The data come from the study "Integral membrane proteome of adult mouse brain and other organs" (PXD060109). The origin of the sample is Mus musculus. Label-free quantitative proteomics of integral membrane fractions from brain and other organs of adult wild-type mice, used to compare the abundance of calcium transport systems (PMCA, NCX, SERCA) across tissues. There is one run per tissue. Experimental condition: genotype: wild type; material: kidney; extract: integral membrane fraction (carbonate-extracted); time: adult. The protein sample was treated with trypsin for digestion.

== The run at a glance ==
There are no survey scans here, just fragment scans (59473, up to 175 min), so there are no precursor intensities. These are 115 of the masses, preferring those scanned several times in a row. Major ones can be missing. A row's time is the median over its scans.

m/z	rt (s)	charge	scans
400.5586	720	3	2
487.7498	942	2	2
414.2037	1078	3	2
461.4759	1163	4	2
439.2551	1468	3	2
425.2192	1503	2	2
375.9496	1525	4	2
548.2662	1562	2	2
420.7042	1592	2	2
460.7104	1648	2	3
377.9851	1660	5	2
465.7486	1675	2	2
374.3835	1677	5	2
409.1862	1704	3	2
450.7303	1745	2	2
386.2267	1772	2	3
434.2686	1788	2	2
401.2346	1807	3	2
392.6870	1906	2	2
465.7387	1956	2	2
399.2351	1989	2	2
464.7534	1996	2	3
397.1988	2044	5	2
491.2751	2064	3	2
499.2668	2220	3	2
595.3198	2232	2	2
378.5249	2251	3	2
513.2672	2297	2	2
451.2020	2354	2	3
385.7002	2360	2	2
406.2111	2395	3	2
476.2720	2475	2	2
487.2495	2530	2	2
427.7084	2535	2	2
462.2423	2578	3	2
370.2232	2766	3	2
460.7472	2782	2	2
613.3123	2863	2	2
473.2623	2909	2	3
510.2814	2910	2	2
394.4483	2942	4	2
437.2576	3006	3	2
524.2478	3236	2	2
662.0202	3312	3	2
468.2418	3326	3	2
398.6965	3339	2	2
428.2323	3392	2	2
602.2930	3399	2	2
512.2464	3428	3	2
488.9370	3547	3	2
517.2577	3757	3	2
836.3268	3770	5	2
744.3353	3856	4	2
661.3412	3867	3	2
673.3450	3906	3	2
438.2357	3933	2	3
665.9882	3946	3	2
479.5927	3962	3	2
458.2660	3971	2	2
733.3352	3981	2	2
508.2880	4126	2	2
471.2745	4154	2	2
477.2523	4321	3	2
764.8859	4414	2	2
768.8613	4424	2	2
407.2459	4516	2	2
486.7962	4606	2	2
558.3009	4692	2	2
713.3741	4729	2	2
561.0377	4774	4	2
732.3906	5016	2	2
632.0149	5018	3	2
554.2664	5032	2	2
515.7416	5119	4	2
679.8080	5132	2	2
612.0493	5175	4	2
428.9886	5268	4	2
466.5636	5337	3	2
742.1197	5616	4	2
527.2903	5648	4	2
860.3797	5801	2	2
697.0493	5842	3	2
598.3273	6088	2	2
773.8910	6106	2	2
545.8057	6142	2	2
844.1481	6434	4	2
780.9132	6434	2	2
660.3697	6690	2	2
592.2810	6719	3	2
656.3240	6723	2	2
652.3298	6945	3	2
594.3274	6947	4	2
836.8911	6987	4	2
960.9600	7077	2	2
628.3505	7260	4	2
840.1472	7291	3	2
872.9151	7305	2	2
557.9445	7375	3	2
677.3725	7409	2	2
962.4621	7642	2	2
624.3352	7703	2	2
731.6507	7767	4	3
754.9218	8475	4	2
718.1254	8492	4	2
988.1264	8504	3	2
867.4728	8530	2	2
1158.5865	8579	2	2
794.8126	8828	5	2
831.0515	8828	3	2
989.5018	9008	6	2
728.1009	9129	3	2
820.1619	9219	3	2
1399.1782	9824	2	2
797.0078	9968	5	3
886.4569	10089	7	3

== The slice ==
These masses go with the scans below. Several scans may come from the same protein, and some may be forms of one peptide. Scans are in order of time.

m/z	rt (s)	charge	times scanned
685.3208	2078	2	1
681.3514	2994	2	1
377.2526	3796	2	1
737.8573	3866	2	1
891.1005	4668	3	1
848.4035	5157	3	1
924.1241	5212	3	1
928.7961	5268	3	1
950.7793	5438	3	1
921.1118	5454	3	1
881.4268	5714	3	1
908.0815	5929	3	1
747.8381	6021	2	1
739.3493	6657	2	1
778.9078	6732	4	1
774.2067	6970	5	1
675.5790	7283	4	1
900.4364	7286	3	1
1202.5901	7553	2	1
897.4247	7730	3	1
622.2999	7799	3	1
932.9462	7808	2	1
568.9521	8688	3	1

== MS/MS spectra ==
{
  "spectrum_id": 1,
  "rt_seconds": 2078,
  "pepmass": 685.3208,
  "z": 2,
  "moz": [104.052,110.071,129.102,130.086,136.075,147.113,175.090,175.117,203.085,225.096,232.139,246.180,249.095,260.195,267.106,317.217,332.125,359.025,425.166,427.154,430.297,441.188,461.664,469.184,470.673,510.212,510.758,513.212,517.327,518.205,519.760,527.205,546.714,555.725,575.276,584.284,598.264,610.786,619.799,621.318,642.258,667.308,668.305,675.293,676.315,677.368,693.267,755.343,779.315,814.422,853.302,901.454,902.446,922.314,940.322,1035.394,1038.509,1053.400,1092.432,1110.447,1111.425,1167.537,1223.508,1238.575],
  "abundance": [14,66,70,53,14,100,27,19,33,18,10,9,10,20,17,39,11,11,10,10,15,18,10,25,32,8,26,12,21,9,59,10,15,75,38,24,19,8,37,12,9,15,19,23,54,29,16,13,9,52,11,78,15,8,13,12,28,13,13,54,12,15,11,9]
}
Match: MAEHSHC(cam)SLGIK, confident, 99%
Protein: Acyl-coenzyme A synthetase ACSM2, mitochondrial (Acsm2, Q8K0L3)
Ion assignments: 147.113 [y1], 901.454 [y8], 555.725 [b10^2], 129.102 [y1-18], 110.071 [immonium H], 519.760 [y9^2], 676.315 [p-18^2], 1110.447 [b10], 130.086 [y1-17], 814.422 [y7], 317.217 [y3], 575.276 [y10-18^2], 619.799 [y11^2], 203.085 [b2], 470.673 [b8^2], 677.368 [y6], 1038.509 [y9], 175.090 [a2], 510.758 [y9-18^2], 469.184 [b4], 584.284 [y10^2], 517.327 [y5], 260.195 [y2], 441.188 [a4], 225.096 [internal HS], 267.106 [internal EH], 693.267 [b6], 1167.537 [y10], 546.714 [b10-18^2], 430.297 [y4], 104.052 [immonium M], 940.322 [b8], 1053.400 [b9], 1092.432 [b10-18], 1035.394 [b9-18], 853.302 [b7], 332.125 [b3], 1223.508 [b11], 461.664 [b8-18^2], 527.205 [b9^2], 249.095 [internal EH-18], 427.154 [b7^2], 1238.575 [y11], 518.205 [b9-18^2], 610.786 [y11-18^2], 922.314 [b8-18]

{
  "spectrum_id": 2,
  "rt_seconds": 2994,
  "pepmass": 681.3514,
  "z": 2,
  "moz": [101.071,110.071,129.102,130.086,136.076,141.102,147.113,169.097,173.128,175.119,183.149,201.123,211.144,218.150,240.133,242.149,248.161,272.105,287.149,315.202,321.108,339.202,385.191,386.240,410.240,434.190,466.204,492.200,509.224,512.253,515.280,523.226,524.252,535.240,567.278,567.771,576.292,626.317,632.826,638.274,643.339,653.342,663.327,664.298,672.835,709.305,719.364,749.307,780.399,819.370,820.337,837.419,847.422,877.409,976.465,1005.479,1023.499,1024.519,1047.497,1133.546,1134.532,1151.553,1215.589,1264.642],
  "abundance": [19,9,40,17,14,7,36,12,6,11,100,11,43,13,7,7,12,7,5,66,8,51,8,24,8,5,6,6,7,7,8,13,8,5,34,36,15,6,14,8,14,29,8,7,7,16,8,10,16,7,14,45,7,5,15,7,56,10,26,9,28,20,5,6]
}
Match: PIQWGHQEAPAK, confident, 99%
Protein: Acyl-coenzyme A synthetase ACSM2, mitochondrial (Acsm2, Q8K0L3)
Ion assignments: 183.149 [a2], 315.202 [y3], 1023.499 [y9], 339.202 [b3], 837.419 [y8], 211.144 [b2], 129.102 [y1-18], 147.113 [y1], 567.771 [y10-17^2], 567.278 [y10-18^2], 1134.532 [y10-17], 1047.497 [b9], 386.240 [y4], 1151.553 [y10], 101.071 [immonium Q], 130.086 [y1-17], 780.399 [y7], 976.465 [b8], 643.339 [y6], 632.826 [y11^2], 218.150 [y2], 169.097 [internal AP], 201.123 [y2-17], 110.071 [immonium H], 1133.546 [y10-18], 524.252 [b9^2], 719.364 [b6], 515.280 [y5], 242.149 [internal IQ], 240.133 [internal APA], 847.422 [b7], 672.835 [p-17^2], 509.224 [internal QWGH], 141.102 [internal AP-28], 512.253 [y9^2], 466.204 [internal HQEA], 626.317 [y6-17], 1264.642 [y11], 1215.589 [b11]

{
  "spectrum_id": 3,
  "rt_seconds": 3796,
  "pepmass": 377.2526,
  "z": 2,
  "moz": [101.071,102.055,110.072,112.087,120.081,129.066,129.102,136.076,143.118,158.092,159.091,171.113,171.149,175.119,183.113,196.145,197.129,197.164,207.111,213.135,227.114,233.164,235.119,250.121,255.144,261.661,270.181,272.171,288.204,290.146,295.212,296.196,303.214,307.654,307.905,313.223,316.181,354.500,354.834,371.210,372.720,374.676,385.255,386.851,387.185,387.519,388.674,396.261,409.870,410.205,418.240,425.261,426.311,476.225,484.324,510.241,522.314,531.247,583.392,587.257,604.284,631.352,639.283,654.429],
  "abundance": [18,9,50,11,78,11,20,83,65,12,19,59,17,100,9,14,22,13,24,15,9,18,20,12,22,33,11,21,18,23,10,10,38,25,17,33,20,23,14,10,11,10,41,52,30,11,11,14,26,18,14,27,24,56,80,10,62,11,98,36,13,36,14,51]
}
Match: VAVVLPR, confident, 99%
Protein: Acyl-coenzyme A synthetase ACSM2, mitochondrial (Acsm2, Q8K0L3)
Ion assignments: 175.119 [y1], 583.392 [y5], 484.324 [y4], 143.118 [a2], 171.113 [b2], 654.429 [y6], 385.255 [y3], 255.144 [y2-17], 272.171 [y2], 158.092 [y1-17], 112.087 [immonium R-17], 270.181 [b3]
Probable second peptide in the scan: SRHEEHERPPFVAYPHLR, charge 6, m/z 377.03; its peaks: 288.204 [y2], 425.261 [y3], 510.241 [b4], 522.314 [y4], 639.283 [b5]

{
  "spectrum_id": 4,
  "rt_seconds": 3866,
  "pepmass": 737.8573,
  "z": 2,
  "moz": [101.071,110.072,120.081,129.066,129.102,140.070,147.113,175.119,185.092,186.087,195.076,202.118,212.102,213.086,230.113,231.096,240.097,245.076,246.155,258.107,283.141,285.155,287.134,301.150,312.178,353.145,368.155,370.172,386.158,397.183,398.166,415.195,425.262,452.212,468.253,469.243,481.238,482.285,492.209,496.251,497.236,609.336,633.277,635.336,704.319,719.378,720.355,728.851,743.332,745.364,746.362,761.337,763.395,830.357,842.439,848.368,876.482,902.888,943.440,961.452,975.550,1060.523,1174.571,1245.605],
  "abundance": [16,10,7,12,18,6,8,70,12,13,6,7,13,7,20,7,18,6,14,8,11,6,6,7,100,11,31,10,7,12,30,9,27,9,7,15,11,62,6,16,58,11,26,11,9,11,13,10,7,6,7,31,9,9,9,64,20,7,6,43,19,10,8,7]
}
Match: QTANVLSGAC(triox)GLHR, probable, 90%
Protein: Acyl-coenzyme A synthetase ACSM2, mitochondrial (Acsm2, Q8K0L3)
Ion assignments: 312.178 [y2], 175.119 [y1], 848.368 [y8], 482.285 [y4], 497.236 [b5-17], 961.452 [y9], 761.337 [y7], 398.166 [b4-17], 425.262 [y3], 633.277 [y5], 230.113 [b2], 496.251 [b5-18], 101.071 [a1], 212.102 [b2-18], 186.087 [internal AN], 397.183 [b4-18], 129.066 [internal GA], 609.336 [b6-18], 283.141 [b3-18], 728.851 [p-18^2], 1060.523 [y10], 110.072 [immonium H], 704.319 [y6], 830.357 [y8-18], 842.439 [b9], 415.195 [b4], 1174.571 [y11], 202.118 [a2], 213.086 [b2-17], 1245.605 [y12], 301.150 [b3], 943.440 [y9-18], 285.155 [internal ANV], 287.134 [internal TAN]

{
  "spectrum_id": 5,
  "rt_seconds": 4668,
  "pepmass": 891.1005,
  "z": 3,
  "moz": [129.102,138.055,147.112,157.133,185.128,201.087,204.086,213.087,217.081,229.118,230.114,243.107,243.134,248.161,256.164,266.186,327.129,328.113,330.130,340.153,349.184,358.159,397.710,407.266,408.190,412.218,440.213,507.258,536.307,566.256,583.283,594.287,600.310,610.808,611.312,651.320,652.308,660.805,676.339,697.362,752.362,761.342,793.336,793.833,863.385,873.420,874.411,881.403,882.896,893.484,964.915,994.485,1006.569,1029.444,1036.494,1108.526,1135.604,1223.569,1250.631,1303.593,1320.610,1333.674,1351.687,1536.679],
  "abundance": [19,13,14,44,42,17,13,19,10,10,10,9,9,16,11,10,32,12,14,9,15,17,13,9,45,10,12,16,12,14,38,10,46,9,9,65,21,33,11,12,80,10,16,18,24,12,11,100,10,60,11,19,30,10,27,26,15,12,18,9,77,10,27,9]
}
Match: KTQNQPPVLEDTPDNIETGSVC(cam)TK, confident, 99%
Protein: Solute carrier family 23 member 1 (Slc23a1, Q9Z2J0)
Ion assignments: 881.403 [y8], 752.362 [y7], 1320.610 [y12], 651.320 [y6], 893.484 [b8], 600.310 [b5], 408.190 [y3], 583.283 [b5-17], 660.805 [y12^2], 327.129 [internal PDN], 1006.569 [b9], 1036.494 [y19^2], 1351.687 [b12], 1108.526 [y10], 863.385 [y8-18], 994.485 [y9], 213.087 [internal PD], 129.102 [y1-18], 1250.631 [b11], 358.159 [internal LED], 248.161 [y2], 507.258 [y4], 1135.604 [b10], 349.184 [b6^2], 147.112 [y1], 397.710 [b7^2], 1223.569 [y11], 697.362 [b6], 536.307 [internal PPVLE], 440.213 [internal PDNI], 676.339 [b12^2], 217.081 [internal DT], 594.287 [y5], 230.114 [internal TQ], 1333.674 [b12-18], 1303.593 [y12-17], 243.107 [internal QN], 243.134 [internal LE], 1536.679 [y14], 407.266 [internal PPVL]

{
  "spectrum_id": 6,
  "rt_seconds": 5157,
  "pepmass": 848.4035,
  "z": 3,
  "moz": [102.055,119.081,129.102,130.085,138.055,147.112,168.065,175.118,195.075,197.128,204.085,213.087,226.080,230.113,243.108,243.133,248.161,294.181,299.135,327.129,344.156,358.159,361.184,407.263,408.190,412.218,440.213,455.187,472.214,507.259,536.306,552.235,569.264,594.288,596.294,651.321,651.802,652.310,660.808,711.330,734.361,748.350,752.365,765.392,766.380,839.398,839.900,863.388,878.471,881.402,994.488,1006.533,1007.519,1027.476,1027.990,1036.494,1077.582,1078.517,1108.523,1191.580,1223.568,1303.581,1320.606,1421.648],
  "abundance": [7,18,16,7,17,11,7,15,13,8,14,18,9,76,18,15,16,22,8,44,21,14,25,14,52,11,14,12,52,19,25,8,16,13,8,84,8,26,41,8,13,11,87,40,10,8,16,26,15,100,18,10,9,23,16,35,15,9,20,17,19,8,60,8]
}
Against scan 5, this peptide measures about 128.09 Da lighter. The peaks in common include that scan's y6, y7, y8, y9, y10, y12, y12^2 and y19^2. Moved by the same mass: that scan's b5 to 472.214 (b4 here), b6 to 569.264 (b5 here), b8 to 765.392 (b7 here), b9 to 878.471 (b8 here), b10 to 1007.519 (b9 here).
Match: TQNQPPVLEDTPDNIETGSVC(cam)TK, confident, 99%
Protein: Solute carrier family 23 member 1 (Slc23a1, Q9Z2J0)
Ion assignments: 881.402 [y8], 752.365 [y7], 651.321 [y6], 230.113 [b2], 1320.606 [y12], 472.214 [b4], 408.190 [y3], 327.129 [b3-17], 660.808 [y12^2], 765.392 [b7], 1036.494 [y19^2], 863.388 [y8-18], 536.306 [internal PPVLE], 1027.476 [y19-18^2], 294.181 [internal PPV], 344.156 [b3], 1108.523 [y10], 507.259 [y4], 213.087 [b2-17], 243.108 [internal QN], 994.488 [y9], 248.161 [y2], 569.264 [b5], 1027.990 [y19-17^2], 129.102 [y1-18], 243.133 [internal LE], 878.471 [b8], 440.213 [internal PDNI], 407.263 [internal PPVL], 358.159 [internal LED], 594.288 [y5], 455.187 [b4-17], 748.350 [b7-17], 147.112 [y1], 1007.519 [b9], 1303.581 [y12-17], 651.802 [y12-18^2], 1421.648 [y13], 552.235 [b5-17], 711.330 [y13^2], 197.128 [internal PV], 130.085 [y1-17], 102.055 [immonium E]

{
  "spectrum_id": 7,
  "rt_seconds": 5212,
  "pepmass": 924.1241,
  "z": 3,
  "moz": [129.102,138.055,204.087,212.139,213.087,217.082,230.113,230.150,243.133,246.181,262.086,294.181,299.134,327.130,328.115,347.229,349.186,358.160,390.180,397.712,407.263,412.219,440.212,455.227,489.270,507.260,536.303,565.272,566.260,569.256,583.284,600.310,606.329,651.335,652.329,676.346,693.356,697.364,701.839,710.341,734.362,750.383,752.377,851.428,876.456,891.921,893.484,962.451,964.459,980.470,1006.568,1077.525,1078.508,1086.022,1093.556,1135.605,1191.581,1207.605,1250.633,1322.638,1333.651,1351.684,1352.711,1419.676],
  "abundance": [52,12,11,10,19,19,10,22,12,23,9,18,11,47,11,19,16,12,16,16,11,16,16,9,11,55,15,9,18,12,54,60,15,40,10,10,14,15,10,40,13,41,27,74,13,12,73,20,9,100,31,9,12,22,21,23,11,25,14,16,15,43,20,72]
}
Against scan 5, the neutral mass is about 99.07 Da heavier. The peaks in common include that scan's b6^2, b7^2, b8, b9, b10, b11, b12 and b12^2. Shifted by that mass: that scan's y1 to 246.181 (y2 here), y2 to 347.229 (y3 here), y3 to 507.260 (y4 here), y4 to 606.329 (y5 here), y5 to 693.356 (y6 here).
Match: KTQNQPPVLEDTPDNIETGSVC(cam)TKV, confident, 99%
Protein: Solute carrier family 23 member 1 (Slc23a1, Q9Z2J0)
Ion assignments: 980.470 [y9], 851.428 [y8], 893.484 [b8], 1419.676 [y13], 600.310 [b5], 507.260 [y4], 583.284 [b5-17], 327.130 [internal PDN], 1351.684 [b12], 750.383 [y7], 710.341 [y13^2], 651.335 [internal PPVLED], 1006.568 [b9], 1207.605 [y11], 246.181 [y2], 1135.605 [b10], 230.150 [b2], 1086.022 [y20^2], 1093.556 [y10], 962.451 [y9-18], 347.229 [y3], 213.087 [internal PD], 217.082 [internal DT], 294.181 [internal PPV], 390.180 [internal C(cam)TK], 397.712 [b7^2], 349.186 [b6^2], 440.212 [internal PDNI], 606.329 [y5], 697.364 [b6], 693.356 [y6], 1250.633 [b11], 876.456 [b8-17], 569.256 [internal PDNIE], 243.133 [internal LE], 358.160 [internal LED], 407.263 [internal PPVL], 212.139 [b2-18], 230.113 [internal TQ], 676.346 [b12^2], 262.086 [internal C(cam)T], 1077.525 [y20-17^2], 455.227 [b4-17]

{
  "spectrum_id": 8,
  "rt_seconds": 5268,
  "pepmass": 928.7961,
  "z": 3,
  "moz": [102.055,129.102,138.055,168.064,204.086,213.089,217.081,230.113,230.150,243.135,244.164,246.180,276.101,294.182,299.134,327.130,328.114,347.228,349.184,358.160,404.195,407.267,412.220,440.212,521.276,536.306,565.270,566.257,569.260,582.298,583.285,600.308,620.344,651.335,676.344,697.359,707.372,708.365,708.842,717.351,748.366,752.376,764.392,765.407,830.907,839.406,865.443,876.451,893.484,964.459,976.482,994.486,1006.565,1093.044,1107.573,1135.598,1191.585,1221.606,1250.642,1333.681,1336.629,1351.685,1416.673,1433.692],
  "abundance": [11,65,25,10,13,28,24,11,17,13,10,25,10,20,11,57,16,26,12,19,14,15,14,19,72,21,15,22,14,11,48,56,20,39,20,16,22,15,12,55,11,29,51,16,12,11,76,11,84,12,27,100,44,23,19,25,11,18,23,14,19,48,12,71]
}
Compared with scan 7, the neutral mass is about 14.02 Da heavier. Recurring here: that scan's b8, b9, b10, b11, b12, b12^2, y2 and y3. Moved by the same mass: scan 7's y4 to 521.276, y5 to 620.344, y6 to 707.372, y7 to 764.392, y8 to 865.443.
Match: KTQNQPPVLEDTPDNIETGSVC(pam)TKV, probable, 90%
Protein: Solute carrier family 23 member 1 (Slc23a1, Q9Z2J0)
Ion assignments: 994.486 [y9], 893.484 [b8], 865.443 [y8], 521.276 [y4], 1433.692 [y13], 327.130 [internal PDN], 600.308 [b5], 717.351 [y13^2], 764.392 [y7], 1351.685 [b12], 583.285 [b5-17], 1006.565 [b9], 651.335 [internal PPVLED], 213.089 [internal PD], 976.482 [y9-18], 347.228 [y3], 246.180 [y2], 1135.598 [b10], 217.081 [internal DT], 1250.642 [b11], 1093.044 [y20^2], 707.372 [y6], 536.306 [internal PPVLE], 676.344 [b12^2], 620.344 [y5], 294.182 [internal PPV], 1107.573 [y10], 1336.629 [y12], 440.212 [internal PDNI], 358.160 [internal LED], 1221.606 [y11], 230.150 [b2], 697.359 [b6], 407.267 [internal PPVL], 404.195 [internal C(pam)TK], 1333.681 [b12-18], 243.135 [internal LE], 708.842 [y13-17^2], 349.184 [b6^2], 1416.673 [y13-17], 582.298 [b5-18], 876.451 [b8-17], 839.406 [b15^2], 102.055 [immonium E], 230.113 [internal TQ], 276.101 [internal C(pam)T]

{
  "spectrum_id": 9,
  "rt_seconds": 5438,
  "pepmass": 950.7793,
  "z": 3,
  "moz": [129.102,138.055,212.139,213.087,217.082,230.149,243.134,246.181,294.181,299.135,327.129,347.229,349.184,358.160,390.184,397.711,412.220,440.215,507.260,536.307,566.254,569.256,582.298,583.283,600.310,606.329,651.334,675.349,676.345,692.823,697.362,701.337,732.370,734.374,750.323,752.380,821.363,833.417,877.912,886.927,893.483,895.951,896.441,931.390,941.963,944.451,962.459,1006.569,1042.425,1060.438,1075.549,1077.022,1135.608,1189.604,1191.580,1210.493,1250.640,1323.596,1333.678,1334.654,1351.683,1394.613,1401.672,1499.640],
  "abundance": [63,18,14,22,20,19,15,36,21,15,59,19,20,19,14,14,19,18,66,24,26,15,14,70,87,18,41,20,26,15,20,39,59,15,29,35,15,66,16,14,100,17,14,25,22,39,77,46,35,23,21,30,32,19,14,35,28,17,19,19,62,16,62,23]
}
Relative to scan 7, the neutral mass is about 79.97 Da heavier. The peaks in common include that scan's b10, b11, b12, b12^2, y2, y3, y4 and y5. Moved by the same mass, divided by the ion's charge: that scan's y8 to 931.390, y9 to 1060.438, y13 to 1499.640, y13^2 to 750.323.
Match: KTQNQPPVLEDTPDNIETGS(ph)VC(cam)TKV, confident, 99%
Protein: Solute carrier family 23 member 1 (Slc23a1, Q9Z2J0)
Ion assignments: 893.483 [b8], 600.310 [b5], 962.459 [y9-98], 583.283 [b5-17], 507.260 [y4], 833.417 [y8-98], 1401.672 [y13-98], 1351.683 [b12], 732.370 [y7-98], 327.129 [internal PDN], 1006.569 [b9], 651.334 [internal PPVLED], 701.337 [y13-98^2], 246.181 [y2], 1042.425 [y9-18], 1135.608 [b10], 1077.022 [y20-98^2], 750.323 [y13^2], 1250.640 [b11], 676.345 [b12^2], 931.390 [y8], 536.307 [internal PPVLE], 1499.640 [y13], 1060.438 [y9], 213.087 [internal PD], 294.181 [internal PPV], 1075.549 [y10-98], 349.184 [b6^2], 697.362 [b6], 217.082 [internal DT], 675.349 [y6-98], 347.229 [y3], 358.160 [internal LED], 1333.678 [b12-18], 230.149 [b2], 1334.654 [b12-17], 606.329 [y5], 440.215 [internal PDNI], 895.951 [b16^2], 243.134 [internal LE], 569.256 [internal PDNIE], 397.711 [b7^2], 212.139 [b2-18], 582.298 [b5-18], 390.184 [internal C(cam)TK]

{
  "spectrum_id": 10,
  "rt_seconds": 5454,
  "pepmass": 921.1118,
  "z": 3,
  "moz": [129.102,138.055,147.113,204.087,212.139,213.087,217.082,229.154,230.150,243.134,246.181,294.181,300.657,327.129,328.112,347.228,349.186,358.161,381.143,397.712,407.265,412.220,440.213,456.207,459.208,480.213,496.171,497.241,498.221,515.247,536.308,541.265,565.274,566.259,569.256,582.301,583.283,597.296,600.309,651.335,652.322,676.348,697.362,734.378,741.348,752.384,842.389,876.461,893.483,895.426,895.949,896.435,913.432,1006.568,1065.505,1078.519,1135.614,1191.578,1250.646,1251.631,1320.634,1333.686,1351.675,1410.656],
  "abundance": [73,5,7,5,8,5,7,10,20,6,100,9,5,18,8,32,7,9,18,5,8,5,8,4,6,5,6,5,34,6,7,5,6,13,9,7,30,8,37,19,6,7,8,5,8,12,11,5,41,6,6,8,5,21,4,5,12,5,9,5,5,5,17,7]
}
Relative to scan 7, the neutral mass is about 9.04 Da lighter. Recurring here: scan 7's b8, b9, b10, b11, b12, b12^2, y2 and y3. Moved by the same mass: that scan's y4 to 498.221, y5 to 597.296, y7 to 741.348, y8 to 842.389, y13 to 1410.656.
Match: KTQNQPPVLEDTPDNIETGSVC(triox)TKV, probable, 90%
Protein: Solute carrier family 23 member 1 (Slc23a1, Q9Z2J0)
Ion assignments: 246.181 [y2], 893.483 [b8], 600.309 [b5], 498.221 [y4], 347.228 [y3], 583.283 [b5-17], 1006.568 [b9], 230.150 [b2], 651.335 [internal PPVLED], 327.129 [internal PDN], 381.143 [internal C(triox)TK], 1351.675 [b12], 1135.614 [b10], 842.389 [y8], 229.154 [y2-17], 569.256 [internal PDNIE], 358.161 [internal LED], 1250.646 [b11], 294.181 [internal PPV], 407.265 [internal PPVL], 697.362 [b6], 440.213 [internal PDNI], 597.296 [y5], 212.139 [b2-18], 741.348 [y7], 536.308 [internal PPVLE], 582.301 [b5-18], 349.186 [b6^2], 1410.656 [y13], 217.082 [internal DT], 676.348 [b12^2], 895.949 [b16^2], 243.134 [internal LE], 459.208 [internal LEDT], 876.461 [b8-17], 213.087 [internal PD], 1333.686 [b12-18], 397.712 [b7^2], 480.213 [y4-18], 300.657 [b5^2]

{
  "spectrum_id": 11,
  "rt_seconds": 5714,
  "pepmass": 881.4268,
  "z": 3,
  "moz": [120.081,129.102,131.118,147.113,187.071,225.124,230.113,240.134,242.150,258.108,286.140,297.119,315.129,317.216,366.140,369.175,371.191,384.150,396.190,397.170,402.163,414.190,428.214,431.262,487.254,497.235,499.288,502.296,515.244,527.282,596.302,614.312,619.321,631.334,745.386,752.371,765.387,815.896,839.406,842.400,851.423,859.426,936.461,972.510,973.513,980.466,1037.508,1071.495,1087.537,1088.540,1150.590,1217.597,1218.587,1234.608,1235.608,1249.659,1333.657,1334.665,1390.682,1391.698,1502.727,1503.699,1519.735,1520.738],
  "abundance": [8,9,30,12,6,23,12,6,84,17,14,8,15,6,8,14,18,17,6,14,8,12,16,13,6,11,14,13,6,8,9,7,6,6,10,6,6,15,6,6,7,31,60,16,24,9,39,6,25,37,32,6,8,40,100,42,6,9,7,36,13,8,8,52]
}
Relative to scan 6, the neutral mass is about 99.07 Da heavier. Recurring here: that scan's b2 and b7. Moved by the same mass: scan 6's y7 to 851.423 (y8 here), y8 to 980.466 (y9 here), y13 to 1520.738 (y14 here).
Match: TQNQPPVLEDTPDNIETGSVC(cam)TKV, probable, 90%
Protein: Solute carrier family 23 member 1 (Slc23a1, Q9Z2J0)
Ion assignments: 1520.738 [y14], 1037.508 [y19^2], 1502.727 [y14-18], 230.113 [b2], 980.466 [y9], 1503.699 [y14-17], 851.423 [y8], 765.387 [b7]
Probable second peptide in the scan: IQEGVFDINNEANGIK, charge 2, m/z 880.95; its peaks: 147.113 [y1], 242.150 [b2], 317.216 [y3], 371.191 [b3], 428.214 [b4], 431.262 [y4], 502.296 [y5], 527.282 [b5], 745.386 [y7], 859.426 [y8], 972.510 [y9], 1087.537 [y10], 1234.608 [y11], 1519.735 [y14]

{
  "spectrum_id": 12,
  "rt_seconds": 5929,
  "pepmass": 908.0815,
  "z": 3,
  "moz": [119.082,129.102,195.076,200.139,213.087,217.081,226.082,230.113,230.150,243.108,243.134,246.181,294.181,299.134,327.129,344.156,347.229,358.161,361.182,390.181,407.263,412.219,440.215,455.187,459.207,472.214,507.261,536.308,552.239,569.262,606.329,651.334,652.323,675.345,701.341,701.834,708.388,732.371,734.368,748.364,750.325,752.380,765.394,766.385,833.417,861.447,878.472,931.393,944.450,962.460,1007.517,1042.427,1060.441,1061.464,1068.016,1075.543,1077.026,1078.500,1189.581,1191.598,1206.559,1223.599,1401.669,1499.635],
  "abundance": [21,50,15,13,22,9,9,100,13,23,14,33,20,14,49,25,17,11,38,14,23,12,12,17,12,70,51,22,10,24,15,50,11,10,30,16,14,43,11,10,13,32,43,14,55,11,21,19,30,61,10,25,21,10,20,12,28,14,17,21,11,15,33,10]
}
Compared with scan 11, this peptide measures about 79.96 Da heavier. Shared peaks include scan 11's b2 and b7. Shifted by that mass: that scan's y8 to 931.393, y9 to 1060.441.
Match: TQNQPPVLEDTPDNIETGS(ph)VC(cam)TKV, confident, 99%
Protein: Solute carrier family 23 member 1 (Slc23a1, Q9Z2J0)
Ion assignments: 230.113 [b2], 472.214 [b4], 962.460 [y9-98], 833.417 [y8-98], 507.261 [y4], 651.334 [internal PPVLED], 327.129 [b3-17], 765.394 [b7], 732.371 [y7-98], 246.181 [y2], 1401.669 [y13-98], 701.341 [y13-98^2], 1077.026 [y20-98^2], 1042.427 [y9-18], 344.156 [b3], 569.262 [b5], 407.263 [internal PPVL], 243.108 [internal QN], 536.308 [internal PPVLE], 213.087 [b2-17], 1060.441 [y9], 878.472 [b8], 294.181 [internal PPV], 931.393 [y8], 455.187 [b4-17], 1189.581 [y11-98], 347.229 [y3], 1223.599 [b11], 606.329 [y5], 390.181 [internal C(cam)TK], 243.134 [internal LE], 230.150 [internal TK], 750.325 [y13^2], 440.215 [internal PDNI], 1075.543 [y10-98], 459.207 [internal LEDT], 358.161 [internal LED], 1206.559 [b11-17], 861.447 [b8-17], 748.364 [b7-17], 1499.635 [y13], 675.345 [y6-98], 552.239 [b5-17], 1007.517 [b9], 217.081 [internal DT]

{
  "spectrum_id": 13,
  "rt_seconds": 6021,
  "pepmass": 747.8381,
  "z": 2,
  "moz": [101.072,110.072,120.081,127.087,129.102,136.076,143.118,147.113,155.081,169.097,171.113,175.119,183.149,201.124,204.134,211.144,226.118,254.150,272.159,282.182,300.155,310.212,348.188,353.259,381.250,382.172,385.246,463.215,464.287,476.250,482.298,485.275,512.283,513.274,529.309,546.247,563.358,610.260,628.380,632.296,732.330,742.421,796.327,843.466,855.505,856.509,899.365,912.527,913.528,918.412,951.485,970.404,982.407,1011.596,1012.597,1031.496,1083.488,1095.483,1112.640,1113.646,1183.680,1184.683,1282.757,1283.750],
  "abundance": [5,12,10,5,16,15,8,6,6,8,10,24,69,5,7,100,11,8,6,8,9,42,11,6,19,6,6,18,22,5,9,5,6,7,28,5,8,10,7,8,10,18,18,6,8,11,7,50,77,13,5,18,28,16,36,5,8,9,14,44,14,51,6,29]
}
Match: SSGPALWWM(ox)N(deam)GSGK, probable, 85%
Protein: Acyl-coenzyme A synthetase ACSM2, mitochondrial (Acsm2, Q8K0L3)
Ion assignments: 982.407 [y8], 796.327 [y7], 463.215 [y5], 129.102 [y1-18], 918.412 [y8-64], 348.188 [y4], 732.330 [y7-64], 1095.483 [y9], 1083.488 [b10-64], 632.296 [y11^2], 204.134 [y2], 513.274 [b6], 147.113 [y1], 382.172 [b5-18], 1031.496 [y9-64], 485.275 [a6]

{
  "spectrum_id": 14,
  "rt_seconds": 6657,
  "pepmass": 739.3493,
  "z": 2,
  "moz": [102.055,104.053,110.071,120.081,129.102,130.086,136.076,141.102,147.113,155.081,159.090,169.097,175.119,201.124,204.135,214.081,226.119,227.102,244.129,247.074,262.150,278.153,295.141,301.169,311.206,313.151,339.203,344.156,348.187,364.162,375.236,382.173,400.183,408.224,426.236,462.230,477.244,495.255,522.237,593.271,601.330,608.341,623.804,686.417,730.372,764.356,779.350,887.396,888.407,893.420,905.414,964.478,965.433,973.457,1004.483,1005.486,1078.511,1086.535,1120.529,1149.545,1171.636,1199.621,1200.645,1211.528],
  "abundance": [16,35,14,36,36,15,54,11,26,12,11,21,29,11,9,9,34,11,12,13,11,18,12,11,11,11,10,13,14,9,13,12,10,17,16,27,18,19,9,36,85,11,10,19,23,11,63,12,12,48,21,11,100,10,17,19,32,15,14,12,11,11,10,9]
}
Relative to scan 13, the neutral mass is about 16.98 Da lighter. Shared peaks include that scan's y1, y2 and y4. Moved by the same mass, divided by the ion's charge: that scan's y7 to 779.350, y8 to 965.433, y9 to 1078.511, y11^2 to 623.804.
Match: SSGPALWWMNGSGK, confident, 99%
Protein: Acyl-coenzyme A synthetase ACSM2, mitochondrial (Acsm2, Q8K0L3)
Ion assignments: 965.433 [y8], 779.350 [y7], 593.271 [y6], 129.102 [y1-18], 104.053 [immonium M], 226.119 [internal GPA], 1078.511 [y9], 462.230 [y5], 147.113 [y1], 495.255 [b6-18], 130.086 [y1-17], 348.187 [y4], 382.173 [b5-18], 1149.545 [y10], 313.151 [internal SGPA], 159.090 [immonium W], 623.804 [y11^2], 400.183 [b5], 339.203 [internal GPAL], 214.081 [b3-18], 204.135 [y2]
Probable second peptide in the scan: FFDHSGTLVMDAYEPEISR, charge 3, m/z 738.68; its peaks: 175.119 [y1], 262.150 [y2], 375.236 [y3], 601.330 [y5], 730.372 [y6], 905.414 [b8], 964.478 [y8], 1004.483 [b9]

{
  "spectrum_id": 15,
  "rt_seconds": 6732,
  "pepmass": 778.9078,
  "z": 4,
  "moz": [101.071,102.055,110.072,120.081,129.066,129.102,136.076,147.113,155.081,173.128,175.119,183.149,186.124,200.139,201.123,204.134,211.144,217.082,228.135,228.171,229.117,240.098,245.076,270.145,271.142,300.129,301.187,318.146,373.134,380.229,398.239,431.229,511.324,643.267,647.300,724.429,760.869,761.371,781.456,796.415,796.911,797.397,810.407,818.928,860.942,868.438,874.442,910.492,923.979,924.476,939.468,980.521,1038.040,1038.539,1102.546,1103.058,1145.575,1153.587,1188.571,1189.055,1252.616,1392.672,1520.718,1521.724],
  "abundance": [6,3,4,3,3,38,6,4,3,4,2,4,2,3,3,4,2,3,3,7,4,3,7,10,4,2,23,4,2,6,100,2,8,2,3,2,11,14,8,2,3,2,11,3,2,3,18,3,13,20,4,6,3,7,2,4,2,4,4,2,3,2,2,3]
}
Match: VKPGYLGTAFAHYDVQVIDEQGNVLPPGK, confident, 99%
Protein: Acyl-coenzyme A synthetase ACSM2, mitochondrial (Acsm2, Q8K0L3)
Ion assignments: 398.239 [y4], 129.102 [y1-18], 301.187 [y3], 924.476 [b17^2 M+1], 874.442 [b16^2], 923.979 [b17^2], 810.407 [b15^2], 511.324 [y5], 781.456 [y8], 228.171 [b2], 1038.539 [b19^2 M+1], 245.076 [internal DE], 136.076 [immonium Y], 380.229 [y4-18], 101.071 [immonium Q], 980.521 [b18^2], 1153.587 [y11], 204.134 [y2], 318.146 [internal PGY], 229.117 [internal ID], 271.142 [internal GNV], 147.113 [y1], 110.072 [immonium H], 1038.040 [b19^2], 120.081 [immonium F], 102.055 [immonium E], 217.082 [internal DE-28], 201.123 [internal ID-28], 200.139 [internal VQ-28], 228.135 [internal VQ], 155.081 [internal PG], 211.144 [b2-17], 373.134 [internal DEQ], 186.124 [y2-18], 431.229 [internal PGYL], 1102.546 [b20^2], 724.429 [y7], 300.129 [internal QGN]

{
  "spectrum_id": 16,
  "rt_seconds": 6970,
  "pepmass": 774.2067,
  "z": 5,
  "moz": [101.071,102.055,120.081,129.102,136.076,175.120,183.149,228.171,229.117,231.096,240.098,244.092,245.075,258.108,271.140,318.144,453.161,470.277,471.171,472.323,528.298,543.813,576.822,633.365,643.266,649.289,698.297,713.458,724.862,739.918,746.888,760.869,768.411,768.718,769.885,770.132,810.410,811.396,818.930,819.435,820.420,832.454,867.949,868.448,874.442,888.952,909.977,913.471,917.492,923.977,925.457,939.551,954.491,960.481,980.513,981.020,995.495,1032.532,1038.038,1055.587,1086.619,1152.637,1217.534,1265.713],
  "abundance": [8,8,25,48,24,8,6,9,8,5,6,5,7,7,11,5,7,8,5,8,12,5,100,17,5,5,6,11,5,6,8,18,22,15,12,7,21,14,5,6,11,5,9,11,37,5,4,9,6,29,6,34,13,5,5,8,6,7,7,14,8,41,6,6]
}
Relative to scan 15, this peptide measures about 754.40 Da heavier. The peaks in common include scan 15's b2, b15^2, b16^2, b17^2, b18^2 and b19^2. Moved by the same mass: scan 15's y3 to 1055.587 (y10 here), y4 to 1152.637 (y11 here), y5 to 1265.713 (y12 here).
Match: VKPGYLGTAFAHYDVQVIDEQGNVLPPGKEGDIAIR, probable, 90%
Protein: Acyl-coenzyme A synthetase ACSM2, mitochondrial (Acsm2, Q8K0L3)
Ion assignments: 576.822 [y11^2], 1152.637 [y11], 874.442 [b16^2], 923.977 [b17^2], 120.081 [immonium F], 136.076 [immonium Y], 810.410 [b15^2], 760.869 [b14^2], 633.365 [y12^2], 1055.587 [y10], 954.491 [y18^2], 528.298 [y10^2], 271.140 [internal GNV], 228.171 [b2], 472.323 [y4], 101.071 [immonium Q], 175.120 [y1], 102.055 [immonium E], 981.020 [b18^2 M+1], 229.117 [internal ID], 245.075 [internal DE], 1038.038 [b19^2], 258.108 [internal EQ], 240.098 [internal EQ-18], 739.918 [y14^2], 1265.713 [y12], 980.513 [b18^2], 318.144 [internal PGY], 832.454 [y16^2]

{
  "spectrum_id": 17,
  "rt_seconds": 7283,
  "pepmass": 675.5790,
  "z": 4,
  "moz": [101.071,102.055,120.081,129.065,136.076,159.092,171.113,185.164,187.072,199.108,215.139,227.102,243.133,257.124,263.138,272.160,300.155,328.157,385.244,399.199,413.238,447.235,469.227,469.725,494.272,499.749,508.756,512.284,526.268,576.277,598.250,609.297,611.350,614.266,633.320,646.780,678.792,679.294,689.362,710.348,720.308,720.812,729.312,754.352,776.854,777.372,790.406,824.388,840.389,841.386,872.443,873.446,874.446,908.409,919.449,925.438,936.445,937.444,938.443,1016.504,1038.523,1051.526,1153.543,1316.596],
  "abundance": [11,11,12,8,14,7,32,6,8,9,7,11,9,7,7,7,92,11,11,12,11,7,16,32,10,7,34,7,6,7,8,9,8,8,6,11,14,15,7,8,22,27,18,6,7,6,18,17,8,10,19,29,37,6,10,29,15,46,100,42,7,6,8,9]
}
Match: FPHLHSC(cam)FSGGETLLPETLENWK, probable, 90%
Protein: Acyl-coenzyme A synthetase ACSM2, mitochondrial (Acsm2, Q8K0L3)
Ion assignments: 1016.504 [y8], 508.756 [y8^2], 720.812 [b13-18^2 M+1], 720.308 [b13-18^2], 729.312 [b13^2], 790.406 [y6], 679.294 [b12^2 M+1], 678.792 [b12^2], 120.081 [immonium F], 102.055 [immonium E], 919.449 [y7], 614.266 [b11^2], 576.277 [y4], 499.749 [y8-18^2], 776.854 [b14-18^2], 447.235 [y3], 689.362 [y5], 159.092 [immonium W]
Probable second peptide in the scan: GAQAAIVVYDITNTDTFAR, charge 3, m/z 676.01; its peaks: 129.065 [b2], 257.124 [b3], 399.199 [b5], 494.272 [y4], 512.284 [b6], 609.297 [y5], 611.350 [b7], 710.348 [y6], 824.388 [y7], 925.438 [y8], 1038.523 [y9], 1153.543 [y10]

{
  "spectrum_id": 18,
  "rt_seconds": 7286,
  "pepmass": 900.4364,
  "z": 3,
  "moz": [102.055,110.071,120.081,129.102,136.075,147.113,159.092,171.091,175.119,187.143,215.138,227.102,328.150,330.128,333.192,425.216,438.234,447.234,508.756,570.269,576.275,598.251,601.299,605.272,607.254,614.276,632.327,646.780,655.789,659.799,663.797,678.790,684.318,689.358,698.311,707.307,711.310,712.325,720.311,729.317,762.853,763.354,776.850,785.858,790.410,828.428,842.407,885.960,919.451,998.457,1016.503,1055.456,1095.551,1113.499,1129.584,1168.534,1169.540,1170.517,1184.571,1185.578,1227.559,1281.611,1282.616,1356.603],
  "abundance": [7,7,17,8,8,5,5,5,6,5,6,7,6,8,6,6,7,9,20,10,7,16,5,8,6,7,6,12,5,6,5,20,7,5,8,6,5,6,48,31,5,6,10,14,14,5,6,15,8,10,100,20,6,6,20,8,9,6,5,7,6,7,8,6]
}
Same neutral mass as scan 17, at another charge and at about the same time. Recurring here: scan 17's b13^2, y3, y4, y5, y6, y7, y8 and y8^2.
Match: FPHLHSC(cam)FSGGETLLPETLENWK, confident, 99%
Protein: Acyl-coenzyme A synthetase ACSM2, mitochondrial (Acsm2, Q8K0L3)
Ion assignments: 1016.503 [y8], 720.311 [b13-18^2], 729.317 [b13^2], 1129.584 [y9], 508.756 [y8^2], 678.790 [b12^2], 120.081 [immonium F], 790.410 [y6], 785.858 [b14^2], 776.850 [b14-18^2], 447.234 [y3], 129.102 [y1-18], 605.272 [b11-18^2], 919.451 [y7], 227.102 [internal PE], 576.275 [y4], 102.055 [immonium E], 684.318 [internal PETLEN], 614.276 [b11^2], 110.071 [immonium H], 1227.559 [b11], 842.407 [b15^2], 1356.603 [b12], 215.138 [internal TL], 333.192 [y2], 632.327 [b5], 1113.499 [b9], 328.150 [internal PET], 1170.517 [b10], 159.092 [immonium W], 689.358 [y5], 187.143 [internal TL-28], 147.113 [y1], 828.428 [y15-18^2]

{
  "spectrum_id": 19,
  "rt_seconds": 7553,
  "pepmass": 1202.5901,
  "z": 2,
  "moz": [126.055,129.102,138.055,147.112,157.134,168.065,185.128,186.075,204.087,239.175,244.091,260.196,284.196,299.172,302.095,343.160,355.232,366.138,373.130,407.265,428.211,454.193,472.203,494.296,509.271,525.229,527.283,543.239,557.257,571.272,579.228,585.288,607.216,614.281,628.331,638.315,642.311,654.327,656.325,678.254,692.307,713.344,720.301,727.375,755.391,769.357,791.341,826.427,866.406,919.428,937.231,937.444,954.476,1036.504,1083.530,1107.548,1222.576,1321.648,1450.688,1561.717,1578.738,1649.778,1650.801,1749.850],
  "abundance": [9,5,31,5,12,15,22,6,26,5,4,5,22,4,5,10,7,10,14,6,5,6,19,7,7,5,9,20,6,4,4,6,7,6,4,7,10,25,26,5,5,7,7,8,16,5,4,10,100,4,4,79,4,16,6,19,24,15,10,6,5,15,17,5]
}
Match: AIVAGDEVAQEVDAVAPDC(cam)SFLK, confident, 99%
Protein: Acyl-coenzyme A synthetase ACSM2, mitochondrial (Acsm2, Q8K0L3)
Ion assignments: 866.406 [y7], 937.444 [y8], 656.325 [b7], 654.327 [y5], 1222.576 [y11], 185.128 [b2], 284.196 [b3], 472.203 [internal QEVD], 1107.548 [y10], 1036.504 [y9], 755.391 [b8], 1321.648 [y12], 1649.778 [y15], 157.134 [a2], 1450.688 [y13], 826.427 [b9], 343.160 [internal VAGD], 527.283 [b6], 355.232 [b4], 494.296 [y4], 638.315 [b7-18], 607.216 [internal PDC(cam)SF], 509.271 [b6-18], 720.301 [internal PDC(cam)SFL], 1083.530 [b11], 1561.717 [y14-17], 407.265 [y3], 1578.738 [y14], 769.357 [y6], 428.211 [internal EVAQ], 147.112 [y1], 129.102 [y1-18], 260.196 [y2], 244.091 [internal AGD], 299.172 [internal VAQ], 919.428 [y8-18], 628.331 [a7]

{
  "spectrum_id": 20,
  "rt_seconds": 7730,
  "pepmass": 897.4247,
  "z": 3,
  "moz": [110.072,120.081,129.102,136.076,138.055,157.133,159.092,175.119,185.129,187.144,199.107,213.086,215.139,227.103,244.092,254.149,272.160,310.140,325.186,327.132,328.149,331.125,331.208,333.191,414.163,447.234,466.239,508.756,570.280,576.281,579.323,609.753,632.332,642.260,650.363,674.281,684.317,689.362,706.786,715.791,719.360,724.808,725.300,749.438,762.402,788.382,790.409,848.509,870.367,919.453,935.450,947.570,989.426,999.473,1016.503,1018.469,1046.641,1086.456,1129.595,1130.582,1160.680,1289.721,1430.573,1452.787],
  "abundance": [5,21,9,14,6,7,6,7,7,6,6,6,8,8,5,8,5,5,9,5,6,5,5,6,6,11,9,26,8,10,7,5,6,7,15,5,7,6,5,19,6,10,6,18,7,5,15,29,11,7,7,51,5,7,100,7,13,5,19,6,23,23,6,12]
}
Relative to scan 17, the neutral mass is about 9.03 Da lighter. The peaks in common include scan 17's y3, y4, y5, y6, y7, y8 and y8^2. Shifted by that mass, divided by the ion's charge: that scan's b11^2 to 609.753, b12^2 to 674.281, b13^2 to 724.808.
Match: FPHLHSC(triox)FSGGETLLPETLENWK, probable, 85%
Protein: Acyl-coenzyme A synthetase ACSM2, mitochondrial (Acsm2, Q8K0L3)
Ion assignments: 1016.503 [y8], 508.756 [y8^2], 120.081 [immonium F], 1129.595 [y9], 715.791 [b13-18^2], 790.409 [y6], 870.367 [b7], 447.234 [y3], 724.808 [b13^2], 576.281 [y4], 129.102 [y1-18], 570.280 [internal PETLE], 215.139 [internal TL], 227.103 [internal PE], 919.453 [y7], 999.473 [y8-17], 684.317 [internal PETLEN], 199.107 [internal PE-28], 689.362 [y5], 719.360 [b6], 333.191 [y2], 632.332 [b5], 187.144 [internal TL-28], 328.149 [internal PET], 159.092 [immonium W], 1430.573 [b13-18], 110.072 [immonium H], 609.753 [b11^2], 674.281 [b12^2], 1086.456 [b9-18], 244.092 [internal EN], 310.140 [internal PET-18], 331.125 [internal SGGE]

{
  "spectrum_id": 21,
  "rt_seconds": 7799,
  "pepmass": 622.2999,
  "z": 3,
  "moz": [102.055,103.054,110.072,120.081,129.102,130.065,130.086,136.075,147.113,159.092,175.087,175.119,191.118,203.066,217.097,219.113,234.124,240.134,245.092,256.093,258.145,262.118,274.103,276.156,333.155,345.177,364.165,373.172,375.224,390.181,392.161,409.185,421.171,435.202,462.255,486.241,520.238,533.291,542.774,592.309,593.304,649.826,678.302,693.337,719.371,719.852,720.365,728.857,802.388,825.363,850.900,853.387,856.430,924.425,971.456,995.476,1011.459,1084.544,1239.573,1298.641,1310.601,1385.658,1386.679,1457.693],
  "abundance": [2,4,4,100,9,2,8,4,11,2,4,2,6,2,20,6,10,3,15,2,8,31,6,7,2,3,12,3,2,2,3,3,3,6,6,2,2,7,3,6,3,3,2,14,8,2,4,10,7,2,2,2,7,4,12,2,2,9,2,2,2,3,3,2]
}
Match: FNFASDVIDHWASVEK, confident, 99%
Protein: Acyl-coenzyme A synthetase ACSM2, mitochondrial (Acsm2, Q8K0L3)
Ion assignments: 120.081 [immonium F], 262.118 [b2], 245.092 [b2-17], 693.337 [y12^2], 971.456 [y8], 147.113 [y1], 234.124 [a2], 728.857 [y13^2], 1084.544 [y9], 129.102 [y1-18], 258.145 [y2-18], 130.086 [y1-17], 719.371 [y6], 856.430 [y7], 533.291 [y5], 802.388 [y14^2], 276.156 [y2], 462.255 [y4], 191.118 [internal FA-28], 592.309 [y10^2], 219.113 [internal FA], 274.103 [internal ASD], 110.072 [immonium H], 421.171 [internal FASD], 1385.658 [y12], 409.185 [b3], 542.774 [y9^2], 373.172 [internal ASDV], 649.826 [y11^2], 392.161 [b3-17], 375.224 [y3], 159.092 [immonium W], 102.055 [immonium E], 333.155 [internal NFA], 256.093 [internal ASD-18], 486.241 [y13^3], 719.852 [y13-18^2], 203.066 [internal SD], 1298.641 [y11]

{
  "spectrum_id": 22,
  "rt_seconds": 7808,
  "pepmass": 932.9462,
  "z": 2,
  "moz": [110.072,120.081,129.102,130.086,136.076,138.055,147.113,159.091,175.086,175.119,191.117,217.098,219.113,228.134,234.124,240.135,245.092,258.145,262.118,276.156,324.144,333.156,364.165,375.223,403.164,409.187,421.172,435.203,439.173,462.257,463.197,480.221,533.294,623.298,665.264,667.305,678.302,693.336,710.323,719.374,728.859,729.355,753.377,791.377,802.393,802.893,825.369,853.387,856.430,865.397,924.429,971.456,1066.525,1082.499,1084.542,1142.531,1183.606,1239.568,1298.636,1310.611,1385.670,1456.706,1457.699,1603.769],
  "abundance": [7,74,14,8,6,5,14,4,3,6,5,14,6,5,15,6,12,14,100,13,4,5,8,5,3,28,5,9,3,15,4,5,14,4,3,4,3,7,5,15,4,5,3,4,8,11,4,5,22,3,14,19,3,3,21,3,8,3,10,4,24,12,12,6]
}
Same neutral mass as scan 21, in a different charge state and at about the same time. Recurring here: scan 21's y7, y8, y9, y11, y12, y12^2, y13^2 and y14^2.
Match: FNFASDVIDHWASVEK, confident, 99%
Protein: Acyl-coenzyme A synthetase ACSM2, mitochondrial (Acsm2, Q8K0L3)
Ion assignments: 262.118 [b2], 120.081 [immonium F], 409.187 [b3], 1385.670 [y12], 856.430 [y7], 1084.542 [y9], 971.456 [y8], 719.374 [y6], 234.124 [a2], 462.257 [y4], 258.145 [y2-18], 924.429 [p-17^2], 533.294 [y5], 147.113 [y1], 129.102 [y1-18], 276.156 [y2], 1457.699 [y13 M+1], 245.092 [b2-17], 1456.706 [y13], 802.893 [y14^2 M+1], 1298.636 [y11], 1183.606 [y10], 802.393 [y14^2], 130.086 [y1-17], 110.072 [immonium H], 693.336 [y12^2], 1603.769 [y14], 219.113 [internal FA], 333.156 [internal NFA], 729.355 [y13^2 M+1], 375.223 [y3], 191.117 [internal FA-28], 480.221 [b4], 421.172 [internal FASD], 159.091 [immonium W], 324.144 [internal HW], 728.859 [y13^2], 463.197 [b4-17], 439.173 [internal DHW], 1066.525 [y9-18], 665.264 [b6-17]

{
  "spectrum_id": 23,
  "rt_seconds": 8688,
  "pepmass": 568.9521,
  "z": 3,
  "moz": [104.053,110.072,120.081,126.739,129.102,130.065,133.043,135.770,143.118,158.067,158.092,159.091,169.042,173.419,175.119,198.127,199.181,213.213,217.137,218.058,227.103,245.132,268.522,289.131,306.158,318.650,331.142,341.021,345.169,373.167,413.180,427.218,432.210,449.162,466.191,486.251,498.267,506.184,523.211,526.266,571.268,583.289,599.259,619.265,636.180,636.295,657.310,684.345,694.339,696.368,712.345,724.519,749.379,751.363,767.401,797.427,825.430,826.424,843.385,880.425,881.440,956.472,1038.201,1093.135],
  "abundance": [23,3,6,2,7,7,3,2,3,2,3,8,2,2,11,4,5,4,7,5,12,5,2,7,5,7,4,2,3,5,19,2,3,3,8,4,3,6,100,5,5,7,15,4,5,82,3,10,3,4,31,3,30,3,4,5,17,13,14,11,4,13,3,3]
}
Match: IPEWWLMILGC(cam)MR, confident, 99%
Protein: Acyl-coenzyme A synthetase ACSM2, mitochondrial (Acsm2, Q8K0L3)
Ion assignments: 523.211 [y4], 636.295 [y5], 712.345 [b5], 749.379 [y6], 104.053 [immonium M], 413.180 [internal PEW], 825.430 [b6], 599.259 [internal PEWW], 843.385 [internal PEWWLM], 956.472 [b7], 227.103 [internal PE], 880.425 [y7], 175.119 [y1], 159.091 [immonium W], 466.191 [y3], 217.137 [internal LM-28], 289.131 [y2-17], 318.650 [y5^2], 506.184 [y4-17], 218.058 [internal GC(cam)], 526.266 [b4], 306.158 [y2], 373.167 [internal WW], 245.132 [internal LM], 331.142 [internal LGC(cam)], 486.251 [internal WWL], 619.265 [y5-17], 449.162 [y3-17], 345.169 [internal WW-28], 158.092 [y1-17], 498.267 [a4], 133.043 [immonium C(cam)], 694.339 [b5-18]

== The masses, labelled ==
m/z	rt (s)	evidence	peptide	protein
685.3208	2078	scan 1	MAEHSHC(cam)SLGIK	Acsm2
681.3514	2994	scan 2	PIQWGHQEAPAK	Acsm2
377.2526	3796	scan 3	VAVVLPR	Acsm2
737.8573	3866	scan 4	QTANVLSGAC(triox)GLHR	Acsm2
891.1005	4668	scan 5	KTQNQPPVLEDTPDNIETGSVC(cam)TK	Slc23a1
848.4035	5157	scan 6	TQNQPPVLEDTPDNIETGSVC(cam)TK	Slc23a1
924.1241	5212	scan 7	KTQNQPPVLEDTPDNIETGSVC(cam)TKV	Slc23a1
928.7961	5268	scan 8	KTQNQPPVLEDTPDNIETGSVC(pam)TKV	Slc23a1
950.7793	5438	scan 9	KTQNQPPVLEDTPDNIETGS(ph)VC(cam)TKV	Slc23a1
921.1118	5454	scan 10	KTQNQPPVLEDTPDNIETGSVC(triox)TKV	Slc23a1
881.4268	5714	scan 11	TQNQPPVLEDTPDNIETGSVC(cam)TKV	Slc23a1
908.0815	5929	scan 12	TQNQPPVLEDTPDNIETGS(ph)VC(cam)TKV	Slc23a1
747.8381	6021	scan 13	SSGPALWWM(ox)N(deam)GSGK	Acsm2
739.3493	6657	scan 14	SSGPALWWMNGSGK	Acsm2
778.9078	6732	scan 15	VKPGYLGTAFAHYDVQVIDEQGNVLPPGK	Acsm2
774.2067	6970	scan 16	VKPGYLGTAFAHYDVQVIDEQGNVLPPGKEGDIAIR	Acsm2
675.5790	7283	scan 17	FPHLHSC(cam)FSGGETLLPETLENWK	Acsm2
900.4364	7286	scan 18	FPHLHSC(cam)FSGGETLLPETLENWK	Acsm2
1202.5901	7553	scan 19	AIVAGDEVAQEVDAVAPDC(cam)SFLK	Acsm2
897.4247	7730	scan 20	FPHLHSC(triox)FSGGETLLPETLENWK	Acsm2
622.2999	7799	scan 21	FNFASDVIDHWASVEK	Acsm2
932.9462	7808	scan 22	FNFASDVIDHWASVEK	Acsm2
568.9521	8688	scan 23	IPEWWLMILGC(cam)MR	Acsm2

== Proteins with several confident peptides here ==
- Scans 1, 2, 3, 4, 13, 14, 15, 16, 17, 18, 19, 20, 21, 22 and 23: 11 peptides of Acyl-coenzyme A synthetase ACSM2, mitochondrial (Acsm2, Q8K0L3). These scans cover residues 32-59, 64-77, 92-105, 109-128, 156-178, 230-241, 329-351 and 379-414 of its 575 residues.
- Scans 5, 6, 7, 8, 9, 10, 11 and 12: 4 peptides of Solute carrier family 23 member 1 (Slc23a1, Q9Z2J0). These scans cover residues 581-605 of its 605 residues.